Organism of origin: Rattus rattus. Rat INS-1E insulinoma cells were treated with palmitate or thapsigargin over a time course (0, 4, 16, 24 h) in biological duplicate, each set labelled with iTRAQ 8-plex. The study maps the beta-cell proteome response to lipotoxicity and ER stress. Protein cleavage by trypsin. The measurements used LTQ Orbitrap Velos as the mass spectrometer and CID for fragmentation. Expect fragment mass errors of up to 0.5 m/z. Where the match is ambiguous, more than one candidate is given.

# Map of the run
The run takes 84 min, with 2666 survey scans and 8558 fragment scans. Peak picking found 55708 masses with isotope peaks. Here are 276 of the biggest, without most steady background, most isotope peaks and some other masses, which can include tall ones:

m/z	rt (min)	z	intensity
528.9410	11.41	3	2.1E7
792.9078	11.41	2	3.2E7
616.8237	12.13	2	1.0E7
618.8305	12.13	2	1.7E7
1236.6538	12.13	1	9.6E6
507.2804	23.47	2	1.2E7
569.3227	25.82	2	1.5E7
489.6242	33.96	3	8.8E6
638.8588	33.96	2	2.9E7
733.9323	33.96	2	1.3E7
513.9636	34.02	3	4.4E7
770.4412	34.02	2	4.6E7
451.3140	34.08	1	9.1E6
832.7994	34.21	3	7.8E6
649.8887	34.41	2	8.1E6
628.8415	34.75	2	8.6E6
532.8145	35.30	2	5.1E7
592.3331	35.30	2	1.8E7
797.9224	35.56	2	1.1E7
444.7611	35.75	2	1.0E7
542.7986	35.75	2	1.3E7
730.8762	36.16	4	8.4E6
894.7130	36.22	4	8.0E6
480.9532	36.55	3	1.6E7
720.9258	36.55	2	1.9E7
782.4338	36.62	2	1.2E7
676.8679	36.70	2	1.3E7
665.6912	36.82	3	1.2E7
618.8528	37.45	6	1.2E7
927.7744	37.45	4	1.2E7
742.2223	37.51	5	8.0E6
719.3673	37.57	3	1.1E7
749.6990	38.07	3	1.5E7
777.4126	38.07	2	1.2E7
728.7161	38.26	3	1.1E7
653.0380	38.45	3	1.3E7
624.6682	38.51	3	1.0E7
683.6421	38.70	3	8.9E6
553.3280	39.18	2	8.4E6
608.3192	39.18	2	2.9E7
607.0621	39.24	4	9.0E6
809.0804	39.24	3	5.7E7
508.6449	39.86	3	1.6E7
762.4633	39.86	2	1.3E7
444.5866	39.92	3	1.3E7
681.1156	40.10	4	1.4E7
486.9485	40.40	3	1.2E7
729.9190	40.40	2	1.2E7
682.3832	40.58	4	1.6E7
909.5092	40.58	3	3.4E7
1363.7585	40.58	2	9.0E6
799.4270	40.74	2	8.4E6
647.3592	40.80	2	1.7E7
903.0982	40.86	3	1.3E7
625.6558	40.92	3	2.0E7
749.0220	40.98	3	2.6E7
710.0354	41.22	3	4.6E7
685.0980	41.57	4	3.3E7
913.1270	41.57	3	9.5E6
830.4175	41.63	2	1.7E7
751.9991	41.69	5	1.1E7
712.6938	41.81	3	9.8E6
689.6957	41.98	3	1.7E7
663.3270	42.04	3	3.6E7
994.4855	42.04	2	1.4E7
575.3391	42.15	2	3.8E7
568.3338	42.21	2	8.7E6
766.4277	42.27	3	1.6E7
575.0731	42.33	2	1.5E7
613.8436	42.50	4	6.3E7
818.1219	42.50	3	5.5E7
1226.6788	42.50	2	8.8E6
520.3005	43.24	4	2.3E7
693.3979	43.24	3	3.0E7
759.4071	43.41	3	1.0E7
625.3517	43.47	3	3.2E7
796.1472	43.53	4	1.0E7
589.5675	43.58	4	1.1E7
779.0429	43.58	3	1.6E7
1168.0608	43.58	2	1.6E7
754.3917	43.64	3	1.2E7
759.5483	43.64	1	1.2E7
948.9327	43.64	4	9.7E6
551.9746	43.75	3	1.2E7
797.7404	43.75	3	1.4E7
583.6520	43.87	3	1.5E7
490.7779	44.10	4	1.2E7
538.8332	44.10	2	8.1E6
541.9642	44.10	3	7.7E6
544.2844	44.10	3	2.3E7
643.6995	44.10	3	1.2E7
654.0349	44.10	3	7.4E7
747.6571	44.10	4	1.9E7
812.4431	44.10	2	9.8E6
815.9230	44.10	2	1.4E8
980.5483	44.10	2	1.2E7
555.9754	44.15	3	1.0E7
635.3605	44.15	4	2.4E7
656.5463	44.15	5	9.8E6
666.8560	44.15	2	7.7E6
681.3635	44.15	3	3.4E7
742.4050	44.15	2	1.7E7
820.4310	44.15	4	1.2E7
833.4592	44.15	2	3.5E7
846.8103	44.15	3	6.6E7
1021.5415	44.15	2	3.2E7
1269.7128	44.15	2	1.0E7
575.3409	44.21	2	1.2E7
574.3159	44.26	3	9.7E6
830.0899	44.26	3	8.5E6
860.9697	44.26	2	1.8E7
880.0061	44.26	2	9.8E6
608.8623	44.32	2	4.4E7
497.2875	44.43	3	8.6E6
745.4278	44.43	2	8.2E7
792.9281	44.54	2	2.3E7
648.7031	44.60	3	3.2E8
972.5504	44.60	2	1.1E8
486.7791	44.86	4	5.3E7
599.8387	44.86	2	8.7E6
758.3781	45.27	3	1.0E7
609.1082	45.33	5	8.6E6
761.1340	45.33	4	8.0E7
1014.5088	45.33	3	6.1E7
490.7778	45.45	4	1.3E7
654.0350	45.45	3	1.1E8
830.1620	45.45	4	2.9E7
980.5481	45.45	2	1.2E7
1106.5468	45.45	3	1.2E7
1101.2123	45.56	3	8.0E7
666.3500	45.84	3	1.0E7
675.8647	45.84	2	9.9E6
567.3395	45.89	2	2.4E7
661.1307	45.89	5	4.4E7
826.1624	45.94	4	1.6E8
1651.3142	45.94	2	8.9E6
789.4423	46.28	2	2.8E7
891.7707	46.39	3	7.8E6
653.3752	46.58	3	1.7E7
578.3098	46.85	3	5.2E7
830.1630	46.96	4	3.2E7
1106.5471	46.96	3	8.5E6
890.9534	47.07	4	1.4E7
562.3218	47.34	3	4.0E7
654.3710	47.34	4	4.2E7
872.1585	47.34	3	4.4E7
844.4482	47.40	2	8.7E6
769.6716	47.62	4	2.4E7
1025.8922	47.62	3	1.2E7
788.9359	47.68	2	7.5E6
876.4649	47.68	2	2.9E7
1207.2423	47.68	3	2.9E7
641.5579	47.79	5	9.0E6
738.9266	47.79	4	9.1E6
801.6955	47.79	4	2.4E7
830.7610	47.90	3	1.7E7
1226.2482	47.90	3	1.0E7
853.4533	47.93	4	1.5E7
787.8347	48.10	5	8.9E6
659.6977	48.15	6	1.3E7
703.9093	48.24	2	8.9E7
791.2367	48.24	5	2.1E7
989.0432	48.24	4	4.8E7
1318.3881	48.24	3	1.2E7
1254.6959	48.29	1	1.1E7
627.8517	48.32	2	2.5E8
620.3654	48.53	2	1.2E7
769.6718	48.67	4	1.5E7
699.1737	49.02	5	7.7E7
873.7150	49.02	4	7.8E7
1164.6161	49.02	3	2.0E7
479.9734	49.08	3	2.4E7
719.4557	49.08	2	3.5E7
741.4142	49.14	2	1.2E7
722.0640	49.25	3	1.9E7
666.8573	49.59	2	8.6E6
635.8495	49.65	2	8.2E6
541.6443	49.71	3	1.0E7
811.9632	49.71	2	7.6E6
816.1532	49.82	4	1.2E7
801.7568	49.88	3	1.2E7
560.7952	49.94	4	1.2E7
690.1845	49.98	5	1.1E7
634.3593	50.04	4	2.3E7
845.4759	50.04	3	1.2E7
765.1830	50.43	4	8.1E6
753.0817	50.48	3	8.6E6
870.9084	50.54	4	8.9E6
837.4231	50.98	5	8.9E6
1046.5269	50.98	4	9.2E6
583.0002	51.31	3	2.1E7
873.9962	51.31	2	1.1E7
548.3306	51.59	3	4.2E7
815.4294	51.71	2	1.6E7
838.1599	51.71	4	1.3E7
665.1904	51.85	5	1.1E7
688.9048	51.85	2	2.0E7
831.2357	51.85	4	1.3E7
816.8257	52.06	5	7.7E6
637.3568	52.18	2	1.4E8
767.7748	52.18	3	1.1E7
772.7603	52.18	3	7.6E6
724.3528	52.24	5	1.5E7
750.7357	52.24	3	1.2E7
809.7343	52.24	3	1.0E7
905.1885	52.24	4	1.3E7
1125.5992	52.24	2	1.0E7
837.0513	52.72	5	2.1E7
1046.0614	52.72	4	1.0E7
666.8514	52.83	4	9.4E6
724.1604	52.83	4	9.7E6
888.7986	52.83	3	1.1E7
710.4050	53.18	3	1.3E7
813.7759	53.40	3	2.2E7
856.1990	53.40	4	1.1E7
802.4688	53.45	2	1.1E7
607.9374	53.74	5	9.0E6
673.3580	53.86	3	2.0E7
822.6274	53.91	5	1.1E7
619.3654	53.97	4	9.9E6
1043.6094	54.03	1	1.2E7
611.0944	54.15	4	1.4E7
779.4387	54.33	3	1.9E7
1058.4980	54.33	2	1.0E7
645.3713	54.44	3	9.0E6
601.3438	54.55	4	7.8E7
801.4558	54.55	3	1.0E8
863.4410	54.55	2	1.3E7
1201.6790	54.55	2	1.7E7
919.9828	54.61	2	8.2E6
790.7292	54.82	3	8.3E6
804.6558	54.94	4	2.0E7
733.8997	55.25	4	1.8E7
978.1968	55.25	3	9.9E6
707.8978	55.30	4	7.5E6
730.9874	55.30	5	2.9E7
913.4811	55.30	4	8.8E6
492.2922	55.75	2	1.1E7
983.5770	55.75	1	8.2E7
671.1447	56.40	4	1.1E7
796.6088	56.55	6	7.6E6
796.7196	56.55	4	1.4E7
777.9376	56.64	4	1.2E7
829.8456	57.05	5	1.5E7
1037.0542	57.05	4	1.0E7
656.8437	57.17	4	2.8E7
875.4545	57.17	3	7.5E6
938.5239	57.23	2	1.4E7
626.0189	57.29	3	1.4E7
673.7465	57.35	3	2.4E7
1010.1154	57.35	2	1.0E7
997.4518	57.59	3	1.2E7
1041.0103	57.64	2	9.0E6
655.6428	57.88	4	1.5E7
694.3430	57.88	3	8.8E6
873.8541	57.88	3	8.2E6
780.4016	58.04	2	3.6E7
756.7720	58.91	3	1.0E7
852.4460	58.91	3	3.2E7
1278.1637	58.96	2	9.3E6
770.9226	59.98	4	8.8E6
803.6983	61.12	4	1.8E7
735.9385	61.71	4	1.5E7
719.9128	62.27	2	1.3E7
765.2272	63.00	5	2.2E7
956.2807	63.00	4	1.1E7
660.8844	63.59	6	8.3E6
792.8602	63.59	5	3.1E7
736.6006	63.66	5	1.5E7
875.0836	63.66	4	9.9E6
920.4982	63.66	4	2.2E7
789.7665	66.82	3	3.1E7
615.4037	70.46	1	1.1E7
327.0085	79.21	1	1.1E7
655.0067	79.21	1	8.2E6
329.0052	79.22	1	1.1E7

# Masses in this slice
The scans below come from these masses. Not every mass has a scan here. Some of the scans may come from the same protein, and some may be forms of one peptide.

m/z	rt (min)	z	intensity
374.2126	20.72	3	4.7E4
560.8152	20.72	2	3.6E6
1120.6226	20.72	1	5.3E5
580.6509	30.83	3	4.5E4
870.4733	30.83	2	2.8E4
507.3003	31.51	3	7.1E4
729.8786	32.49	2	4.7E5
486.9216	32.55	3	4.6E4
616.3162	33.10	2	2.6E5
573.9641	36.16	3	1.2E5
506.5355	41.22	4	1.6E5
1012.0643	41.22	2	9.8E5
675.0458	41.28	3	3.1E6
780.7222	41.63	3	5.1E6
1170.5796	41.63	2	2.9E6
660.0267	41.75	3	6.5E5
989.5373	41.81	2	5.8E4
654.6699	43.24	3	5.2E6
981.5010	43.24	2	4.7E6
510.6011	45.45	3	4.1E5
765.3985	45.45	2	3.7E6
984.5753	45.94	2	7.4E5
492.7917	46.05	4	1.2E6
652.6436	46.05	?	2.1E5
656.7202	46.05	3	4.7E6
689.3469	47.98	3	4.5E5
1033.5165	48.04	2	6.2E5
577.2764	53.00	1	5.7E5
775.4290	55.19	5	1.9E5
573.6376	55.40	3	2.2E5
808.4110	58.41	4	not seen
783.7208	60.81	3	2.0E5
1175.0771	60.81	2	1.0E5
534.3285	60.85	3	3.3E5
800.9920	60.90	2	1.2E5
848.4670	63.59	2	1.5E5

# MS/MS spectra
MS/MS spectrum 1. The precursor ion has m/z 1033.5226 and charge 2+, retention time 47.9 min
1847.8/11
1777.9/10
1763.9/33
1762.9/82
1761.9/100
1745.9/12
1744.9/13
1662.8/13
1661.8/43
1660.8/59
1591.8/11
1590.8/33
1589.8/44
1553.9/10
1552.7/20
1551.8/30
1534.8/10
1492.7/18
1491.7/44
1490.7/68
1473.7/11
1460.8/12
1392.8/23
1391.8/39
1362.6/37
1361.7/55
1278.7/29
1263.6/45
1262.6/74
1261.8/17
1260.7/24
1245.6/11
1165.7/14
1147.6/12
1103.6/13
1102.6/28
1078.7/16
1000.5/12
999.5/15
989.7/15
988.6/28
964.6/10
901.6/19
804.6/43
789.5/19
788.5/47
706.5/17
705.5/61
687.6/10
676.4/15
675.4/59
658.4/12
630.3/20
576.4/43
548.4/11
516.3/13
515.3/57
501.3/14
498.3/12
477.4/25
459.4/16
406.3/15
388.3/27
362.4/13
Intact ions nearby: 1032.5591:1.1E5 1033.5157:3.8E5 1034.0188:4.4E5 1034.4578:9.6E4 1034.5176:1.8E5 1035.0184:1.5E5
Top candidate: [+304.2054]-TAVEVC[+57.0215]NSILC[+57.0215]PENR
Estimated confidence: 90%
Next best: n/a
Assignments: y4 515.3, y5 675.4, y6 788.5, y7 901.6, y8 988.6, y9 1102.6, y10 1262.6, y11 1361.7, y12 1490.7, y13 1589.8, y14 1660.8, b1 406.3, b2 477.4, b3 576.4, b4 705.5, b5 804.6, b6 964.6, b7 1078.7, b8 1165.7, b9 1278.7, b10 1391.8, b11 1551.8, b13 1777.9, y4-NH3 498.3, y5-NH3 658.4, y10-NH3 1245.6, y12-NH3 1473.7, b2-H2O 459.4, b4-H2O 687.6, b8-H2O 1147.6, b9-H2O 1260.7, b11-NH3 1534.8, a3 548.4, y4 M+1 516.3, y5 M+1 676.4, b4 M+1 706.5, y6 M+1 789.5, y8 M+1 989.7, y9 M+1 1103.6, b9-H2O M+1 1261.8, y10 M+1 1263.6, y11 M+1 1362.6, b10 M+1 1392.8, y12 M+1 1491.7, b11 M+1 1552.7, y13 M+1 1590.8, y14 M+1 1661.8

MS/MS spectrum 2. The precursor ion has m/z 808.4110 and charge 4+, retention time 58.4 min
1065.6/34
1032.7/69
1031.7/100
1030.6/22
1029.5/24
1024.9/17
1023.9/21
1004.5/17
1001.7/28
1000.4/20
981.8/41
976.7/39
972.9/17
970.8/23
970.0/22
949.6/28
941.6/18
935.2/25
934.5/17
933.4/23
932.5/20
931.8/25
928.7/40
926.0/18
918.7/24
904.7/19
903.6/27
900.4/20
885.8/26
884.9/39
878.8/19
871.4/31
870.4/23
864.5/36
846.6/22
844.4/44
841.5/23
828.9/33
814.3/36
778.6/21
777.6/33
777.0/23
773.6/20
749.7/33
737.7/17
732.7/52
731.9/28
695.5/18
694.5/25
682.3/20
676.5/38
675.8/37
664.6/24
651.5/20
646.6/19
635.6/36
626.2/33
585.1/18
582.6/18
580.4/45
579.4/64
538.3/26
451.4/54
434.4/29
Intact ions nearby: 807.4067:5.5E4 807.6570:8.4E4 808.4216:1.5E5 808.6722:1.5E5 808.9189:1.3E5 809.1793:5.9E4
Top candidate: [+304.2054]-ELENLQHTVEELQAQVHSM[+15.9949]DGAK[+304.2054]
Estimated confidence: 90%
Next best: n/a
Assignments: y1 451.4, y3 579.4, y4 694.5, y5 841.5, y6 928.7, y7 1065.6, y15^2+ 981.8, b1 434.4, b3 676.5, b5 903.6, b6 1031.7, b7^2+ 585.1, b8^2+ 635.6, b10^2+ 749.7, b11^2+ 814.3, b5 M+1 904.7, b6 M+1 1032.7

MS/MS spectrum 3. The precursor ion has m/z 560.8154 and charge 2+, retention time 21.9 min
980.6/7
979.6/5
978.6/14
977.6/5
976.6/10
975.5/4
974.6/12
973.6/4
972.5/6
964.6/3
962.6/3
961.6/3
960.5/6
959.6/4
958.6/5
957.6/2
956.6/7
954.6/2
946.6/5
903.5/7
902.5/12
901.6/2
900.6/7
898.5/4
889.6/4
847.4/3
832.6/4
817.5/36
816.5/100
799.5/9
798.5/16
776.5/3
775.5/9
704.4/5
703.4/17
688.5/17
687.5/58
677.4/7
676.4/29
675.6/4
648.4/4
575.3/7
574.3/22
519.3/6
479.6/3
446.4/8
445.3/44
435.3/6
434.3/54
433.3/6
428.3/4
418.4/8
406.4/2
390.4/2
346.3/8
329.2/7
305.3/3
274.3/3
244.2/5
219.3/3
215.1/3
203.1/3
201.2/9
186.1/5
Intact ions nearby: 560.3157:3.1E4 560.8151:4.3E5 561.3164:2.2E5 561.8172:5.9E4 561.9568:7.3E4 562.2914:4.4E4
Top candidate: [+304.2054]-EIEVGGGR
Estimated confidence: 99%
Next best: n/a
Assignments: y4 346.3, y5 445.3, y6 574.3, y7 687.5, b1 434.3, b3 676.4, b4 775.5, b5 832.6, b6 889.6, b7 946.6, y2-NH3 215.1, y4-NH3 329.2, y5-NH3 428.3, a1 406.4, a2 519.3, a3 648.4, b1 M+1 435.3, y5 M+1 446.4, y6 M+1 575.3, b3 M+1 677.4, y7 M+1 688.5, b4 M+1 776.5

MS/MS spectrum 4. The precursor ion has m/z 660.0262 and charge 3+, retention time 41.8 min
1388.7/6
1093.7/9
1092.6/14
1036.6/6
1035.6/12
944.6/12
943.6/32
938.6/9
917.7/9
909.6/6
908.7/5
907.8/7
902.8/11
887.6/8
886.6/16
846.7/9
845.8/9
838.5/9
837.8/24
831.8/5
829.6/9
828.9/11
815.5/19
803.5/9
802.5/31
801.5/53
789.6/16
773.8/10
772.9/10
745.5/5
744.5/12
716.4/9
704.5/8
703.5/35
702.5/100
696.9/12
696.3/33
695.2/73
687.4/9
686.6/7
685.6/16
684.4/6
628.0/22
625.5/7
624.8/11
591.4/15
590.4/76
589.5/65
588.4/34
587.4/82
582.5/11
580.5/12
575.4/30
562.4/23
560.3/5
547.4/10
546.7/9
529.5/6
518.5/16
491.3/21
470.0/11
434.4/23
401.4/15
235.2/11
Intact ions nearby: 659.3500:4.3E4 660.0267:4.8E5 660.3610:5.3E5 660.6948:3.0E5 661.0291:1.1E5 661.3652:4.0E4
Top candidate: [+304.2054]-EGVPGAAGPHVDGELLR
Estimated confidence: 99%
Next best: n/a
Assignments: y3 401.4, y5 587.4, y6 702.5, y7 801.5, y8 938.6, y8^2+ 470.0, y9 1035.6, y9^2+ 518.5, y10 1092.6, y10^2+ 546.7, y11^2+ 582.5, y14 1388.7, y14^2+ 695.2, y16^2+ 772.9, b1 434.4, b2 491.3, b3 590.4, b4 687.4, b6 815.5, b7 886.6, b8 943.6, b10^2+ 589.5, b14^2+ 789.6, b16^2+ 902.8, y6-H2O 684.4, b10-H2O^2+ 580.5, a3 562.4, b5 or y15^2+ 744.5, y5 M+1 588.4, b3 M+1 591.4, y6 M+1 703.5, y7 M+1 802.5, b7 M+1 887.6, b8 M+1 944.6, y9 M+1 1036.6, y10 M+1 1093.7

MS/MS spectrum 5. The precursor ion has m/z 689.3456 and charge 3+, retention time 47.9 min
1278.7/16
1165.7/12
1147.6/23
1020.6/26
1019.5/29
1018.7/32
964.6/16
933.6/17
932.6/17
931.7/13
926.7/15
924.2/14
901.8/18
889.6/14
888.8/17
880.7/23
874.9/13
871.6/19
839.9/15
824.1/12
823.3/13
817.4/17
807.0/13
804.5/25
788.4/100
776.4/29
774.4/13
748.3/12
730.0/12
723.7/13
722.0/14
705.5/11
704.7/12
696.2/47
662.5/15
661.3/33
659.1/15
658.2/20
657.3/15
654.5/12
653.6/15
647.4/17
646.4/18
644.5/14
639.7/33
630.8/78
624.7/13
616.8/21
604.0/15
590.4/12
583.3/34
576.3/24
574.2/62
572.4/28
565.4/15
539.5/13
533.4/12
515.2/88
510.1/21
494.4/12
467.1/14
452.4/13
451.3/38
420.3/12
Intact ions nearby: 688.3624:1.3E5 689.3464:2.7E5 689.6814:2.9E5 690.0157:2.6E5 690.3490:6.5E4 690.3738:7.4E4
The same neutral mass as scan 1, in a different charge state and at about the same time. The peaks in common include that scan's b3, b4, b5, b6, b8, b9, y4 and y6.
Top candidate: [+304.2054]-TAVEVC[+57.0215]NSILC[+57.0215]PENR
Estimated confidence: 99%
Next best: n/a
Assignments: y4 515.2, y6 788.4, y7^2+ 451.3, b3 576.3, b4 705.5, b5 804.5, b6 964.6, b8 1165.7, b8^2+ 583.3, b9 1278.7, b9^2+ 639.7, b10^2+ 696.2, y5-H2O 657.3, y5-NH3 658.2, b8-H2O^2+ 574.2, b9-H2O^2+ 630.8

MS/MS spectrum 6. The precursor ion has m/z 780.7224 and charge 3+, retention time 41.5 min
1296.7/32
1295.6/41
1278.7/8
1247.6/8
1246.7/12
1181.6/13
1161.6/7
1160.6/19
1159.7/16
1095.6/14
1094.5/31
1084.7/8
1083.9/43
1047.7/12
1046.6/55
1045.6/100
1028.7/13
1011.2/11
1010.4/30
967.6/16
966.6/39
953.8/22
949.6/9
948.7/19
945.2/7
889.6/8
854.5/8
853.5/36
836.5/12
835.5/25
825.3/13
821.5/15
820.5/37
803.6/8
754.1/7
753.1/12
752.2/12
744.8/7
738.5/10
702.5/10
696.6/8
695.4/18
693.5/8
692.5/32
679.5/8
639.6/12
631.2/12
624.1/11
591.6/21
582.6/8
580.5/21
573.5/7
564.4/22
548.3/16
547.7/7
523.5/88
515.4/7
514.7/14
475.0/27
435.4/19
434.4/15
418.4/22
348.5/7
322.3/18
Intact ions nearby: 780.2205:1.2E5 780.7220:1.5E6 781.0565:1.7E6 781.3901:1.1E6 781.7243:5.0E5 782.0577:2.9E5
Top candidate: [+304.2054]-ENM[+15.9949]ASLQSNPQQQELFR
Estimated confidence: 99%
Next best: n/a
Assignments: y2 322.3, y3 435.4, y4 564.4, y5 692.5, y6 820.5, y7 948.7, y7^2+ 475.0, y8 1045.6, y8^2+ 523.5, y9 1159.7, y9^2+ 580.5, y10 1246.7, y10^2+ 624.1, y12^2+ 744.8, b1 434.4, b2 548.3, b3 695.4, b3^2+ 348.5, b5 853.5, b6 966.6, b7 1094.5, b8 1181.6, b8^2+ 591.6, b9 1295.6, b12^2+ 825.3, b15^2+ 1010.4, b16^2+ 1083.9, b5-H2O 835.5, b8-H2O^2+ 582.6, b9-NH3 1278.7, b9-H2O^2+ 639.6, b14^2+ or y16^2+ 953.8, y5 M+1 693.5, y6 M+1 821.5, b5 M+1 854.5, y7 M+1 949.6, b6 M+1 967.6, y8 M+1 1046.6, b7 M+1 1095.6, y10 M+1 1247.6, b9 M+1 1296.7

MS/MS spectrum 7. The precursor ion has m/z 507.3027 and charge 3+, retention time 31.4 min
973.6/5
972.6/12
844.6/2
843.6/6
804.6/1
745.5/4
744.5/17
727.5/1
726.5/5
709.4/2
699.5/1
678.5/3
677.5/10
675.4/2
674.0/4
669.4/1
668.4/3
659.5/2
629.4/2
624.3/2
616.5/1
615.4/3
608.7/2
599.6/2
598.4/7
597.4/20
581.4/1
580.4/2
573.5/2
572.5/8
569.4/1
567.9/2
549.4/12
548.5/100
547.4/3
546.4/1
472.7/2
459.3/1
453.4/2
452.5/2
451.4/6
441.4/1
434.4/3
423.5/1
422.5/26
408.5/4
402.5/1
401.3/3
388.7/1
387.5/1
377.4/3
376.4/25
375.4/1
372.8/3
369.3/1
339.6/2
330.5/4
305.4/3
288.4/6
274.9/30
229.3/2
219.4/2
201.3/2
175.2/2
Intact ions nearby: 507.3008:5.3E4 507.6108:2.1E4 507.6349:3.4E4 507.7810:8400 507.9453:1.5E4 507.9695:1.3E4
Top candidate: [+304.2054]-APVGDVEPK[+304.2054]
Estimated confidence: 99%
Next best: n/a
Assignments: y1 451.4, y2 548.5, y2^2+ 274.9, y3 677.5, b1 376.4, b3 572.5, b5 744.5, b5^2+ 372.8, b6 843.6, b6^2+ 422.5, b7 972.6, y1-NH3 434.4, b5-H2O 726.5, b1 M+1 377.4, y1 M+1 452.5, y2 M+1 549.4, b3 M+1 573.5, y3 M+1 678.5, b5-H2O M+1 727.5, b5 M+1 745.5, b6 M+1 844.6, b7 M+1 973.6

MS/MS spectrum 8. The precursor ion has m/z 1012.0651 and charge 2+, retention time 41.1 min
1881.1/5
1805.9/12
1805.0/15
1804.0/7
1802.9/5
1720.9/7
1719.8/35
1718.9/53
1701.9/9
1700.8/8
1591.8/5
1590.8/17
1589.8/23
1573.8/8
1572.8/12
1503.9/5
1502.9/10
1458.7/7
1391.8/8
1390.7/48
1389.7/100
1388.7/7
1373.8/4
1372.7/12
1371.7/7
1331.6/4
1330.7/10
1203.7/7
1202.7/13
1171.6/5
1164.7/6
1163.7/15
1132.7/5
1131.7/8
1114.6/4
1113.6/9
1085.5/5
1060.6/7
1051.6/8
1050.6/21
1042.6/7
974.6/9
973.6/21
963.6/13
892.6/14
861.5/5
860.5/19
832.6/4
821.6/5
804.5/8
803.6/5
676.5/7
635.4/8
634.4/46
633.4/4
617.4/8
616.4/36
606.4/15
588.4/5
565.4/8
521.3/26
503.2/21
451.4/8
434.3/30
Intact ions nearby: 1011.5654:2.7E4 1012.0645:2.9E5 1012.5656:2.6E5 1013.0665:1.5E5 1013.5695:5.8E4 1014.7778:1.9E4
Top candidate: [+304.2054]-ESLPELSAAQQNK[+304.2054]
Estimated confidence: 99%
Next best: n/a
Assignments: y1 451.4, y2 565.4, y4 821.6, y5 892.6, y6 963.6, y7 1050.6, y8 1163.7, y10 1389.7, y11 1502.9, y12 1589.8, b1 434.3, b2 521.3, b3 634.4, b5 860.5, b6 973.6, b7 1060.6, b8 1131.7, b9 1202.7, b10 1330.7, b11 1458.7, b12 1572.8, y3-NH3 676.5, y4-H2O 803.6, y4-NH3 804.5, y10-H2O 1371.7, y10-NH3 1372.7, b2-H2O 503.2, b3-H2O 616.4, b7-H2O 1042.6, b8-H2O 1113.6, a3 606.4, b3 M+1 635.4, b5 M+1 861.5, b6 M+1 974.6, y7 M+1 1051.6, b8 M+1 1132.7, y8 M+1 1164.7, b9 M+1 1203.7, b10 M+1 1331.6, y10-NH3 M+1 1373.8, y10 M+1 1390.7, y11 M+1 1503.9, b12 M+1 1573.8, y12 M+1 1590.8

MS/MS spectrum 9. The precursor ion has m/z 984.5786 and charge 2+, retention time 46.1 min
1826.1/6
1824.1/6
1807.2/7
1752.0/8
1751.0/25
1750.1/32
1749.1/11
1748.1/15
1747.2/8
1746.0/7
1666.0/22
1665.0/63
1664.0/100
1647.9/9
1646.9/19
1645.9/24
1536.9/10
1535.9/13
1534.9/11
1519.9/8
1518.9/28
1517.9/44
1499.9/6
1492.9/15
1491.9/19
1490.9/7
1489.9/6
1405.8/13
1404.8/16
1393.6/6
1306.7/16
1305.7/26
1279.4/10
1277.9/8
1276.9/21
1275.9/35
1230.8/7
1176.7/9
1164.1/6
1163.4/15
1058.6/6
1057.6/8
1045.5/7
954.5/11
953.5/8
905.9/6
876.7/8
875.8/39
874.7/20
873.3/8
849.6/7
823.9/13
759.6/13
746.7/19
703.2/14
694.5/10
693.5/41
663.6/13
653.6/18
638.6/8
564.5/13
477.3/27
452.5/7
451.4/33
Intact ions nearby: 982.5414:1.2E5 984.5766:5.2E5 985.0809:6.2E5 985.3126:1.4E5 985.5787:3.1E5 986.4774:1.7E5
Top candidate: [+304.2054]-GDTDRLTLEVLK[+304.2054]
Estimated confidence: 99%
Next best: n/a
Assignments: y1 451.4, y2 564.5, y3 663.6, y8 1275.9, y8^2+ 638.6, y10 1491.9, y10^2+ 746.7, b2 477.3, b4 693.5, b5 849.6, b8 1176.7, b9 1305.7, b9^2+ 653.6, b10 1404.8, b10^2+ 703.2, b11 1517.9, b11^2+ 759.6, b7-H2O 1045.5, b11-H2O 1499.9, a11 1489.9, y1 M+1 452.5, b4 M+1 694.5, y8 M+1 1276.9, b9 M+1 1306.7, b10 M+1 1405.8, y10 M+1 1492.9, b11 M+1 1518.9

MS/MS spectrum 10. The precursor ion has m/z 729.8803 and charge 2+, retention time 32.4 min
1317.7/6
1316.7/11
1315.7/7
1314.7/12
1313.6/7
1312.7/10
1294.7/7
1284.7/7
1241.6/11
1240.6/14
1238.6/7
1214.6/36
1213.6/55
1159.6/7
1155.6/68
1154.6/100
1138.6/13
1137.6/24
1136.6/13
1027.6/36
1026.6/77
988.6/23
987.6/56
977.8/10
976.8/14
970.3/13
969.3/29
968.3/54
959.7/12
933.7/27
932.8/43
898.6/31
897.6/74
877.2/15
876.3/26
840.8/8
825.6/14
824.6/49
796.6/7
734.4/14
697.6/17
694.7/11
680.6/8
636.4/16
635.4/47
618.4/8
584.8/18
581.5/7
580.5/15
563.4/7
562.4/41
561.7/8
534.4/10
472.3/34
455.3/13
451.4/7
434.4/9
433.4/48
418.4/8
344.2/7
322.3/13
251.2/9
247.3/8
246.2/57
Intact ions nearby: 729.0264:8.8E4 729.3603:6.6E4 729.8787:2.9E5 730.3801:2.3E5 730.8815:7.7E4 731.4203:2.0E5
Top candidate: [+304.2054]-QEYVYPEAR
Estimated confidence: 99%
Next best: n/a
Assignments: y2 246.2, y4 472.3, y5 635.4, y6 734.4, y7 897.6, y8 1026.6, b1 433.4, b2 562.4, b4 824.6, b5 987.6, b7 1213.6, b8 1284.7, y4-NH3 455.3, y5-NH3 618.4, a2 534.4, a3 697.6, a4 796.6, b1 M+1 434.4, b2 M+1 563.4, y5 M+1 636.4, b4 M+1 825.6, y7 M+1 898.6, b5 M+1 988.6, y8 M+1 1027.6, b7 M+1 1214.6

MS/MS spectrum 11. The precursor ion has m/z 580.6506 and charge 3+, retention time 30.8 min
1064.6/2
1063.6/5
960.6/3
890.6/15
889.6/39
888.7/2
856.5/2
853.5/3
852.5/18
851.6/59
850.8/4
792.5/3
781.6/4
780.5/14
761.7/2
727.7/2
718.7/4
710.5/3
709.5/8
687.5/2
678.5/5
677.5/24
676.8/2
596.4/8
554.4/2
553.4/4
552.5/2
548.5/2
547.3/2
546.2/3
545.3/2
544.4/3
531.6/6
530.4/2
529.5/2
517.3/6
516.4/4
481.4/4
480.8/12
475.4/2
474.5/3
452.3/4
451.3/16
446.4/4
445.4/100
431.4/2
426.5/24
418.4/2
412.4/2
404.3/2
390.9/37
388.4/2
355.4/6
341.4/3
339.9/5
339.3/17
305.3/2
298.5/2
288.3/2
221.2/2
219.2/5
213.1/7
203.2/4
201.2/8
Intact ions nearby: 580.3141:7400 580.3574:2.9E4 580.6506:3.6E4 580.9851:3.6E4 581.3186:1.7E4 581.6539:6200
Top candidate: [+304.2054]-GSM[+15.9949]IAAPDPEK[+304.2054]
Estimated confidence: 99%
Next best: n/a
Assignments: y1 451.3, y3 677.5, y3^2+ 339.3, y4 792.5, y5 889.6, y5^2+ 445.4, y6 960.6, y6^2+ 480.8, y7^2+ 516.4, b3 596.4, b4 709.5, b5 780.5, b5^2+ 390.9, b6 851.6, b6^2+ 426.5, b8 1063.6, y1 M+1 452.3, y3 M+1 678.5, b4 M+1 710.5, b5 M+1 781.6, b6 M+1 852.5, y5 M+1 890.6, b8 M+1 1064.6

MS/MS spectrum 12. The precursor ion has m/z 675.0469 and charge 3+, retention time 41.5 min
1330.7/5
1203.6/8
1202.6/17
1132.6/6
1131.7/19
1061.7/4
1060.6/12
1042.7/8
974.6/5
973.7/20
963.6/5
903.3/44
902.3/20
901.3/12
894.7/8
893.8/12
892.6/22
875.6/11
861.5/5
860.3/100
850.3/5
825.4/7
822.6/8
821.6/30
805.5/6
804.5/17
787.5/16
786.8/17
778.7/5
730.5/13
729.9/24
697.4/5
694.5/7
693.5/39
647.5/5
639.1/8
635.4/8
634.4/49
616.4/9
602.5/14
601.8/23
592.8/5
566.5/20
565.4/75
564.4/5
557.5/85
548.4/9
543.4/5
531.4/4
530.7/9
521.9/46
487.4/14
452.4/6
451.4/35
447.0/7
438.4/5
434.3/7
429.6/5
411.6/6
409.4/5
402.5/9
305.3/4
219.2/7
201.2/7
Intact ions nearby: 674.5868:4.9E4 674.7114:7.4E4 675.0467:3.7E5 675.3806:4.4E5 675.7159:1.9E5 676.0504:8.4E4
Same neutral mass as scan 8, in a different charge state and at about the same time. Shared peaks include that scan's b8, b9, b10, y1, y2, y4, y5 and y6.
Top candidate: [+304.2054]-ESLPELSAAQQNK[+304.2054]
Estimated confidence: 99%
Next best: n/a
Assignments: y1 451.4, y2 565.4, y3 693.5, y4 821.6, y5 892.6, y5^2+ 447.0, y6 963.6, b1 434.3, b3 634.4, b6 973.7, b6^2+ 487.4, b7 1060.6, b7^2+ 530.7, b8 1131.7, b9 1202.6, b9^2+ 601.8, b10 1330.7, b11^2+ 729.9, y2-NH3 548.4, y4-NH3 804.5, y5-NH3 875.6, b3-H2O 616.4, b7-H2O 1042.7, b7-H2O^2+ 521.9, b8-H2O^2+ 557.5, y1 M+1 452.4, b3 M+1 635.4, y3 M+1 694.5, y4-NH3 M+1 805.5, y4 M+1 822.6, y5 M+1 893.8, b6 M+1 974.6, b7 M+1 1061.7, b8 M+1 1132.6, b9 M+1 1203.6

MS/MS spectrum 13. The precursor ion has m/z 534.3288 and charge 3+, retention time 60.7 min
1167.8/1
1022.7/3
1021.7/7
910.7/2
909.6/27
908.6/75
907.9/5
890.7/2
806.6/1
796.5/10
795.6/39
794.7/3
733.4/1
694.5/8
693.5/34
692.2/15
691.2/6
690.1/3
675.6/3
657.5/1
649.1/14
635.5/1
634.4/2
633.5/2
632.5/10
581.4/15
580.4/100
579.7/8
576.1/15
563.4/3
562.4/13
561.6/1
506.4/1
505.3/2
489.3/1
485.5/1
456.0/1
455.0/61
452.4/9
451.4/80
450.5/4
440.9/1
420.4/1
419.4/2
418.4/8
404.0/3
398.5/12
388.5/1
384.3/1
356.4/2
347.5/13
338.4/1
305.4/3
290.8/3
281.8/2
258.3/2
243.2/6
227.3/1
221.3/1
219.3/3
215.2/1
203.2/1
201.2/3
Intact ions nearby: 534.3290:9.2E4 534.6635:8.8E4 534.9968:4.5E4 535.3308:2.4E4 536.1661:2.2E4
Top candidate: [+304.2054]-IVDYLLEK[+304.2054]
Estimated confidence: 90%
Next best: n/a
Assignments: y1 451.4, y2 580.4, y2^2+ 290.8, y3 693.5, y3^2+ 347.5, y4 806.6, y4^2+ 404.0, b1 418.4, b3 632.5, b4 795.6, b4^2+ 398.5, b5 908.6, b5^2+ 455.0, b6 1021.7, b7^2+ 576.1, y2-H2O 562.4, y3-H2O 675.6, b1 M+1 419.4, y1 M+1 452.4, y2 M+1 581.4, b3 M+1 633.5, y3 M+1 694.5, b4 M+1 796.5, b5 M+1 909.6, b6 M+1 1022.7

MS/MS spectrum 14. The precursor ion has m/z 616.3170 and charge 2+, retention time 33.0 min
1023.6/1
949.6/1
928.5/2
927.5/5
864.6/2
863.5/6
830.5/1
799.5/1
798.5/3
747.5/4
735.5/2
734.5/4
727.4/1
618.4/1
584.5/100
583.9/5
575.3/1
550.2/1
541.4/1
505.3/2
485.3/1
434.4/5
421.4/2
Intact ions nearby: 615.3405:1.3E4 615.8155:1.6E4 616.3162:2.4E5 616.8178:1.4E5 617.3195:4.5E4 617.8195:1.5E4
Top candidate: [+304.2054]-EALEM[+15.9949]YR
Estimated confidence: 90%
Next best: n/a
Assignments: y3 485.3, y6 798.5, b1 434.4, b2 505.3, b3 618.4, b4 747.5, y6 M+1 799.5

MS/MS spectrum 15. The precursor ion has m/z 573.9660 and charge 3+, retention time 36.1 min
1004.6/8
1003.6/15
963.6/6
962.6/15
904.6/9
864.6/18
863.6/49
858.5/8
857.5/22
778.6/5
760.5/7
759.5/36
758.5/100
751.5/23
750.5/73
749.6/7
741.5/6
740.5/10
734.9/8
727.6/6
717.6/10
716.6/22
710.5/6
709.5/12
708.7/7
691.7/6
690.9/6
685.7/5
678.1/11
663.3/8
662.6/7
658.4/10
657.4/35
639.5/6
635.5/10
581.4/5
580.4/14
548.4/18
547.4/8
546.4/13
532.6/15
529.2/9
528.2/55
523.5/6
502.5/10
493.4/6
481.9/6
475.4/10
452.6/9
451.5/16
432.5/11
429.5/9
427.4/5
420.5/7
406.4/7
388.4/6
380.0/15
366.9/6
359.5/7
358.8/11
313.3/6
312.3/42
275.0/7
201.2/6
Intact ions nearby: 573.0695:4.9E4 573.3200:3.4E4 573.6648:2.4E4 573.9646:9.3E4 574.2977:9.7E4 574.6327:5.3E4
Top candidate: [+304.2054]-TSAADLVTETDHR
Estimated confidence: 99%
Next best: n/a
Assignments: y2 312.3, y3 427.4, y4 528.2, y5 657.4, y6 758.5, y6^2+ 380.0, y7 857.5, y7^2+ 429.5, b1 406.4, b2 493.4, b4 635.5, b5 750.5, b6 863.6, b6^2+ 432.5, b7 962.6, b7^2+ 481.9, b8^2+ 532.6, b2-H2O 475.4, b3-H2O 546.4, b8-H2O^2+ 523.5, y4 M+1 529.2, y5 M+1 658.4, b5 M+1 751.5, y6 M+1 759.5, y7 M+1 858.5, b6 M+1 864.6, b7 M+1 963.6

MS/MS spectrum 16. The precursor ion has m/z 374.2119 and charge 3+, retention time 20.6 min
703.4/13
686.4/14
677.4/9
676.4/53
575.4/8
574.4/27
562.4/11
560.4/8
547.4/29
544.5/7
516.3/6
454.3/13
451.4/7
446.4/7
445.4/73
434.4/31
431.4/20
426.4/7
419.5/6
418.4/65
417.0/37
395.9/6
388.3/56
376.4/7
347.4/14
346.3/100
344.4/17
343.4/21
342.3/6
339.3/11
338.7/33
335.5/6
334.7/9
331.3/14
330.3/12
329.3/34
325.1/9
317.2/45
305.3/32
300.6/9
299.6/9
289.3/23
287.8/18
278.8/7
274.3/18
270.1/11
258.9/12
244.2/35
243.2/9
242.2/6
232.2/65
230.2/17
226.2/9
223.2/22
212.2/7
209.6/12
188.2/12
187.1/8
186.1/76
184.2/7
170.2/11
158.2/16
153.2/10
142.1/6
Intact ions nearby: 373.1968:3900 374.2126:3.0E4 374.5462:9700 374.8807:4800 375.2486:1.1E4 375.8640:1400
The same neutral mass as scan 3, in a different charge state. Shared peaks include that scan's b1, b3, y4 and y6.
Top candidate: [+304.2054]-EIEVGGGR
Estimated confidence: 95%
Next best: n/a
Assignments: y2 232.2, y3 289.3, y4 346.3, y5^2+ 223.2, y6 574.4, y6^2+ 287.8, b1 434.4, b2 547.4, b3 676.4, b4^2+ 388.3, b5^2+ 417.0, y1-NH3 158.2, y6-H2O^2+ 278.8, y5 or b6^2+ 445.4, y6 M+1 575.4, b3 M+1 677.4

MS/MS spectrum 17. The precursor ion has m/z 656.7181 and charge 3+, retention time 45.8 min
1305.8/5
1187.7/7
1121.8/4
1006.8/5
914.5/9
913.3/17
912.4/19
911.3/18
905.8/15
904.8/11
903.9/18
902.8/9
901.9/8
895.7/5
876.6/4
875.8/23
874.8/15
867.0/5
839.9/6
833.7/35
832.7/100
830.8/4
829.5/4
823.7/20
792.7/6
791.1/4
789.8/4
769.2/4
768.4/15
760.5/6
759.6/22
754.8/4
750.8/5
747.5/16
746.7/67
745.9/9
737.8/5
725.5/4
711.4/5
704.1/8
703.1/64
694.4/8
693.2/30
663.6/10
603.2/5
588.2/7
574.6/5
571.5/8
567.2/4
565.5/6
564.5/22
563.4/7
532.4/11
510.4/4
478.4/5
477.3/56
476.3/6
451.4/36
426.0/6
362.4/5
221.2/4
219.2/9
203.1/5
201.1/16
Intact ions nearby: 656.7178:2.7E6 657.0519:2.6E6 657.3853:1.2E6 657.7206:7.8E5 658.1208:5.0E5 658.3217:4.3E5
Same neutral mass as scan 9, in a different charge state and at about the same time. Shared peaks include scan 9's b4, b9, b10^2+, b11^2+, y1, y2, y3 and y10^2+.
Top candidate: [+304.2054]-GDTDRLTLEVLK[+304.2054]
Estimated confidence: 90%
Next best: n/a
Assignments: y1 451.4, y2 564.5, y3 663.6, y4 792.7, y5 905.8, y6 1006.8, y10^2+ 746.7, b1 362.4, b2 477.3, b4 693.2, b7^2+ 532.4, b9 1305.8, b10^2+ 703.1, b11^2+ 759.6, b2 M+1 478.4, y2 M+1 565.5

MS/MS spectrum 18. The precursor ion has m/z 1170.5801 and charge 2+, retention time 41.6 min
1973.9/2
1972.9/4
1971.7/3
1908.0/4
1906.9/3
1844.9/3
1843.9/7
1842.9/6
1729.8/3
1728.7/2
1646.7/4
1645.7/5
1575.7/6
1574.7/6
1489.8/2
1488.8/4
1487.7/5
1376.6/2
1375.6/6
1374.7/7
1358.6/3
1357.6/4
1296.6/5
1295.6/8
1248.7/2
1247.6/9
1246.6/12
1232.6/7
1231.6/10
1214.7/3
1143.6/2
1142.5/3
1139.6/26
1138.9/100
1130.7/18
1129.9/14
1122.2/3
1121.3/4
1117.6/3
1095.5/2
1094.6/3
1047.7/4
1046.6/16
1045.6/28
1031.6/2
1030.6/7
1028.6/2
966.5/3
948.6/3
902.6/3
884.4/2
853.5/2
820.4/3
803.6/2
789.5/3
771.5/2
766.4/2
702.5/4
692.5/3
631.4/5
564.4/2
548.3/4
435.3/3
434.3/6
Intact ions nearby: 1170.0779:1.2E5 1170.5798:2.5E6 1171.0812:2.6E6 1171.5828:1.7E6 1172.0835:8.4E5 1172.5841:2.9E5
Same neutral mass as scan 6, in a different charge state and at about the same time. Recurring here: that scan's b6, b7, b9, y4, y5, y6, y8 and y10.
Top candidate: [+304.2054]-ENM[+15.9949]ASLQSNPQQQELFR
Estimated confidence: 99%
Next best: n/a
Assignments: y4 564.4, y5 692.5, y6 820.4, y8 1045.6, y10 1246.6, y12 1487.7, y13 1574.7, y14 1645.7, y16 1906.9, b1 434.3, b2 548.3, b4 766.4, b6 966.5, b7 1094.6, b9 1295.6, y8-NH3 1028.6, y9-NH3 1142.5, y11-NH3 1357.6, y8 M+1 1046.6, b7 M+1 1095.5, y9-NH3 M+1 1143.6, y10 M+1 1247.6, b9 M+1 1296.6, y11-NH3 M+1 1358.6, y12 M+1 1488.8, y13 M+1 1575.7, y14 M+1 1646.7

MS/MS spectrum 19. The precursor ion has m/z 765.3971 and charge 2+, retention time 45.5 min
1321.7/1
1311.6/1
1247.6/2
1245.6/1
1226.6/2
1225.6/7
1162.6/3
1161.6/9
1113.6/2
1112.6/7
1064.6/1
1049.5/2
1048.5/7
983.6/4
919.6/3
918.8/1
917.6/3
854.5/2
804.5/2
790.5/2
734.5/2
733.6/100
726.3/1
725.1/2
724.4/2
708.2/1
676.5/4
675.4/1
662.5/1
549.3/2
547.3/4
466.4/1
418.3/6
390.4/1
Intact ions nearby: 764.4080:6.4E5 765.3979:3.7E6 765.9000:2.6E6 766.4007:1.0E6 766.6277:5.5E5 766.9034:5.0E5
Top candidate: [+304.2054]-LEEQLM[+15.9949]QYR
Estimated confidence: 90%
Next best: n/a
Assignments: y7 983.6, y8 1112.6, b1 418.3, b2 547.3, b3 676.5, b4 804.5, b5 917.6, b6 1064.6, b5 M+1 918.8, y8 M+1 1113.6

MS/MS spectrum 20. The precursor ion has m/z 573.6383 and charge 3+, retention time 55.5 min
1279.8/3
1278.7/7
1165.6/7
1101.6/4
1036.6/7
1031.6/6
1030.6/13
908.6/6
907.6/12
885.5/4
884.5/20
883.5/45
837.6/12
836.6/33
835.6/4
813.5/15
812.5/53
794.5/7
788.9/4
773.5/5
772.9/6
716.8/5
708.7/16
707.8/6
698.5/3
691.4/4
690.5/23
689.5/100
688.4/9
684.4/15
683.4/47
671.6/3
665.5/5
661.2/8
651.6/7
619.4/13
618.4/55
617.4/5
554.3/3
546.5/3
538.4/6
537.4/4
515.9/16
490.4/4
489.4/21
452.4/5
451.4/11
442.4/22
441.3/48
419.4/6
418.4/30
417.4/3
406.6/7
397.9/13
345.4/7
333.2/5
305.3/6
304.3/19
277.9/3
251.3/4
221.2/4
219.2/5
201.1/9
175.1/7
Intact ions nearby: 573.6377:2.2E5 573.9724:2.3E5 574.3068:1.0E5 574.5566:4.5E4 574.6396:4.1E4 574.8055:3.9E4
Top candidate: [+304.2054]-LAEAFAEELHER
Estimated confidence: 99%
Next best: n/a
Assignments: y1 175.1, y2 304.3, y3 441.3, y3^2+ 221.2, y4 554.3, y4^2+ 277.9, y5 683.4, y6 812.5, y7 883.5, y8 1030.6, y8^2+ 515.9, y9 1101.6, y11^2+ 651.6, b1 418.4, b2 489.4, b3 618.4, b4 689.5, b5 836.6, b6 907.6, b7 1036.6, b8 1165.6, b9 1278.7, b10^2+ 708.7, y4-NH3 537.4, y5-H2O 665.5, y6-H2O 794.5, y6-H2O^2+ 397.9, b4-H2O 671.6, b1 M+1 419.4, b2 M+1 490.4, b3 M+1 619.4, y5 M+1 684.4, b4 M+1 690.5, y6 M+1 813.5, b5 M+1 837.6, y7 M+1 884.5, b6 M+1 908.6, y8 M+1 1031.6, b9 M+1 1279.8

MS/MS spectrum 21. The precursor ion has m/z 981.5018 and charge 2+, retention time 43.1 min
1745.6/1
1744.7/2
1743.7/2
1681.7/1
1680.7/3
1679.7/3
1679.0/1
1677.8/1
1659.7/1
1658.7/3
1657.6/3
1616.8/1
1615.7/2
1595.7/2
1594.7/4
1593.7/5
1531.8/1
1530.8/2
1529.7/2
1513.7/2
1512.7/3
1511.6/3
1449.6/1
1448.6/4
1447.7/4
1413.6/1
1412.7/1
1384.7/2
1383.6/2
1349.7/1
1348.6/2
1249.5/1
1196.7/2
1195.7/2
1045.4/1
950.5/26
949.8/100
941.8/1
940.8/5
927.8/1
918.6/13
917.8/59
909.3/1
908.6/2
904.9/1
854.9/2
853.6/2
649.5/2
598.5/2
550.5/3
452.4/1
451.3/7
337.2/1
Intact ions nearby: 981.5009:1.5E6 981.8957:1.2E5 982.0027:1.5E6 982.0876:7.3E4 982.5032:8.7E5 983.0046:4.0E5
Top candidate: [+42.0106]-M[+15.9949]M[+15.9949]LSTEGREGFVVK[+304.2054]
Estimated confidence: 90%
Next best: n/a
Assignments: y1 451.3, y2 550.5, y3 649.5, y5 853.6, y8 1195.7, y8^2+ 598.5, y11 1512.7, b13 1511.6, y1 M+1 452.4, y8 M+1 1196.7, y11 M+1 1513.7

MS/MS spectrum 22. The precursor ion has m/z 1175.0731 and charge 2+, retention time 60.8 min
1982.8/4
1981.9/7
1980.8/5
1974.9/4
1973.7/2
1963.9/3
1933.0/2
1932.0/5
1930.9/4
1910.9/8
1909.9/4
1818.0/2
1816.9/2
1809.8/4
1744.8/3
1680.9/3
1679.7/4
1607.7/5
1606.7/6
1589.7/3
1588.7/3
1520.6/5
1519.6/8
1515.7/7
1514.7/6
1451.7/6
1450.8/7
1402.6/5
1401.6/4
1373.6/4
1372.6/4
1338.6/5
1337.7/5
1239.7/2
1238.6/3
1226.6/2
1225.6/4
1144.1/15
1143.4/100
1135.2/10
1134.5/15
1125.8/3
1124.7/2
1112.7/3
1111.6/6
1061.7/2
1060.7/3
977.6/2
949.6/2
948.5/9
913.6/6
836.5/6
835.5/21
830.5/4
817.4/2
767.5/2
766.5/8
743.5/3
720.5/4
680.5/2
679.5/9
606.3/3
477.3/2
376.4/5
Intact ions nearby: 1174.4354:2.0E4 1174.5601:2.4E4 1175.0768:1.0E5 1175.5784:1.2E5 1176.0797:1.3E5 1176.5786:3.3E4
Top candidate: [+304.2054]-ATENDIYNFFSPLNPM[+15.9949]R
Estimated confidence: 99%
Next best: n/a
Assignments: y6 743.5, y7 830.5, y8 977.6, y10 1238.6, y11 1401.6, y12 1514.7, b1 376.4, b2 477.3, b3 606.3, b4 720.5, b5 835.5, b6 948.5, b7 1111.6, b8 1225.6, b9 1372.6, b10 1519.6, b11 1606.7, b13 1816.9, b14 1930.9, b5-H2O 817.4, b11-H2O 1588.7, b5 M+1 836.5, b6 M+1 949.6, b7 M+1 1112.7, b8 M+1 1226.6, y10 M+1 1239.7, b9 M+1 1373.6, y12 M+1 1515.7, b10 M+1 1520.6, b11 M+1 1607.7, b13 M+1 1818.0, b14 M+1 1932.0

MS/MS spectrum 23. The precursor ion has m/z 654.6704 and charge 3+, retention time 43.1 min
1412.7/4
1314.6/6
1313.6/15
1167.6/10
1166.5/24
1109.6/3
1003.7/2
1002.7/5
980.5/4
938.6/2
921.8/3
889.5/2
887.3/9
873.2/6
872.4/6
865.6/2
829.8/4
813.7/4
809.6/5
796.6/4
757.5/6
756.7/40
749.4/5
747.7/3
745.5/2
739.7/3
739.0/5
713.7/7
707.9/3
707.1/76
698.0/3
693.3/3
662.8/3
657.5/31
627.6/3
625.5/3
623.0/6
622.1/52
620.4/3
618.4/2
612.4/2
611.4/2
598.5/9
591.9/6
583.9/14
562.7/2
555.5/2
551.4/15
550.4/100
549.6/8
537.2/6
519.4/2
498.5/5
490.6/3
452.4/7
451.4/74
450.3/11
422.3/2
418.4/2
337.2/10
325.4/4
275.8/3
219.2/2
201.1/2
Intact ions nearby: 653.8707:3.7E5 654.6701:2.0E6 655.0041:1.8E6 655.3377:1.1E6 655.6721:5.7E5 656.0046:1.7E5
The same neutral mass as scan 21, at another charge and at about the same time. Shared peaks include that scan's y1, y2 and y8^2+.
Top candidate: [+42.0106]-M[+15.9949]M[+15.9949]LSTEGREGFVVK[+304.2054]
Estimated confidence: 99%
Next best: n/a
Assignments: y1 451.4, y2 550.4, y2^2+ 275.8, y3^2+ 325.4, y4 796.6, y8^2+ 598.5, y10^2+ 713.7, y12^2+ 813.7, y13^2+ 887.3, b2 337.2, b3 450.3, b4 537.2, b8 980.5, b9 1109.6, b9^2+ 555.5, b10 1166.5, b10^2+ 583.9, b11 1313.6, b11^2+ 657.5, b12 1412.7, b12^2+ 707.1, b13^2+ 756.7, b5-H2O 620.4, b6-H2O 749.4, a3 422.3, y1 M+1 452.4, y2 M+1 551.4, b10 M+1 1167.6, b11 M+1 1314.6

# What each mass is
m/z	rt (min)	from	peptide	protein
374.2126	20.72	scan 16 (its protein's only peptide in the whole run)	[+304.2054]-EIEVGGGR	Rps7 (rests on one peptide)
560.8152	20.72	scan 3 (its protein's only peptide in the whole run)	[+304.2054]-EIEVGGGR	Rps7 (rests on one peptide)
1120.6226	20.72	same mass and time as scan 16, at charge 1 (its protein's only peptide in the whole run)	[+304.2054]-EIEVGGGR	Rps7 (rests on one peptide)
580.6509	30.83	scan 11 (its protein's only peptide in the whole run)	[+304.2054]-GSM[+15.9949]IAAPDPEK[+304.2054]	Man2c1 (rests on one peptide)
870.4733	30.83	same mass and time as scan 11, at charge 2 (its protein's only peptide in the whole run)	[+304.2054]-GSM[+15.9949]IAAPDPEK[+304.2054]	Man2c1 (rests on one peptide)
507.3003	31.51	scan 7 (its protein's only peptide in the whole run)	[+304.2054]-APVGDVEPK[+304.2054]	Pclo (rests on one peptide)
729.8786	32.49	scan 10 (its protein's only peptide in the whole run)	[+304.2054]-QEYVYPEAR	Mcu (rests on one peptide)
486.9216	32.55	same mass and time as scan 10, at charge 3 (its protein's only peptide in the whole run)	[+304.2054]-QEYVYPEAR	Mcu (rests on one peptide)
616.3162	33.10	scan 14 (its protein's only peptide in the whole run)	[+304.2054]-EALEM[+15.9949]YR	Dgkz (rests on one peptide)
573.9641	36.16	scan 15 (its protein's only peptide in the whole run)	[+304.2054]-TSAADLVTETDHR	Impa2 (rests on one peptide)
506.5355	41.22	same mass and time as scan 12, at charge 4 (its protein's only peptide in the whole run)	[+304.2054]-ESLPELSAAQQNK[+304.2054]	Cops7b (rests on one peptide)
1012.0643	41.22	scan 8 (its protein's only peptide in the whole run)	[+304.2054]-ESLPELSAAQQNK[+304.2054]	Cops7b (rests on one peptide)
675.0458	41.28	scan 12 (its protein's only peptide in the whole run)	[+304.2054]-ESLPELSAAQQNK[+304.2054]	Cops7b (rests on one peptide)
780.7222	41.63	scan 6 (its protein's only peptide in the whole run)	[+304.2054]-ENM[+15.9949]ASLQSNPQQQELFR	Acadvl (rests on one peptide)
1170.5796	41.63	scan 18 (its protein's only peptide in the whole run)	[+304.2054]-ENM[+15.9949]ASLQSNPQQQELFR	Acadvl (rests on one peptide)
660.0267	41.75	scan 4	[+304.2054]-EGVPGAAGPHVDGELLR	Gripap1
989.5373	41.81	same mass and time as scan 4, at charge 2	[+304.2054]-EGVPGAAGPHVDGELLR	Gripap1
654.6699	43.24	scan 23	[+42.0106]-M[+15.9949]M[+15.9949]LSTEGREGFVVK[+304.2054]	Hnrnph2
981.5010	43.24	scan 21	[+42.0106]-M[+15.9949]M[+15.9949]LSTEGREGFVVK[+304.2054]	Hnrnph2
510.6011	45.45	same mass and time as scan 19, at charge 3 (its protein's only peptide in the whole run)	[+304.2054]-LEEQLM[+15.9949]QYR	Golga3 (rests on one peptide)
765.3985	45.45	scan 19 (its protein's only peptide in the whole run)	[+304.2054]-LEEQLM[+15.9949]QYR	Golga3 (rests on one peptide)
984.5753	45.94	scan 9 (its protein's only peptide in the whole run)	[+304.2054]-GDTDRLTLEVLK[+304.2054]	Arpin (rests on one peptide)
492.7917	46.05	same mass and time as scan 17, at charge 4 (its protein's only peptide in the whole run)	[+304.2054]-GDTDRLTLEVLK[+304.2054]	Arpin (rests on one peptide)
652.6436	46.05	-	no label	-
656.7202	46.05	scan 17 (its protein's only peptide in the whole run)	[+304.2054]-GDTDRLTLEVLK[+304.2054]	Arpin (rests on one peptide)
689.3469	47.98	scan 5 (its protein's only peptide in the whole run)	[+304.2054]-TAVEVC[+57.0215]NSILC[+57.0215]PENR	Tefm (rests on one peptide)
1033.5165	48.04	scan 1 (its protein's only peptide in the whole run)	[+304.2054]-TAVEVC[+57.0215]NSILC[+57.0215]PENR	Tefm (rests on one peptide)
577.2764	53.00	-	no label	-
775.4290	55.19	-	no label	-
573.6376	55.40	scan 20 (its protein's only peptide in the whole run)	[+304.2054]-LAEAFAEELHER	Mtr (rests on one peptide)
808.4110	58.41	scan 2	[+304.2054]-ELENLQHTVEELQAQVHSM[+15.9949]DGAK[+304.2054]	Gripap1
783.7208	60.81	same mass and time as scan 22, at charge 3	[+304.2054]-ATENDIYNFFSPLNPM[+15.9949]R	Hnrnph2
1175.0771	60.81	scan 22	[+304.2054]-ATENDIYNFFSPLNPM[+15.9949]R	Hnrnph2
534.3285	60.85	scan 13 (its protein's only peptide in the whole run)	[+304.2054]-IVDYLLEK[+304.2054]	Myo10 (rests on one peptide)
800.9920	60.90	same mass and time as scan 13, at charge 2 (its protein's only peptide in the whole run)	[+304.2054]-IVDYLLEK[+304.2054]	Myo10 (rests on one peptide)
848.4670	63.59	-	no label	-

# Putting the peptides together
- Scans 2 and 4: 2 peptides of GRIP1-associated protein 1 (Gripap1, Q9JHZ4, Rattus norvegicus). These scans cover residues 119-135 and 496-518 of its 837 residues.
- Scans 21, 22 and 23: 2 peptides of Heterogeneous nuclear ribonucleoprotein H2 (Hnrnph2, Q6AY09, Rattus norvegicus). These scans cover residues 1-14 and 300-316 of its 449 residues.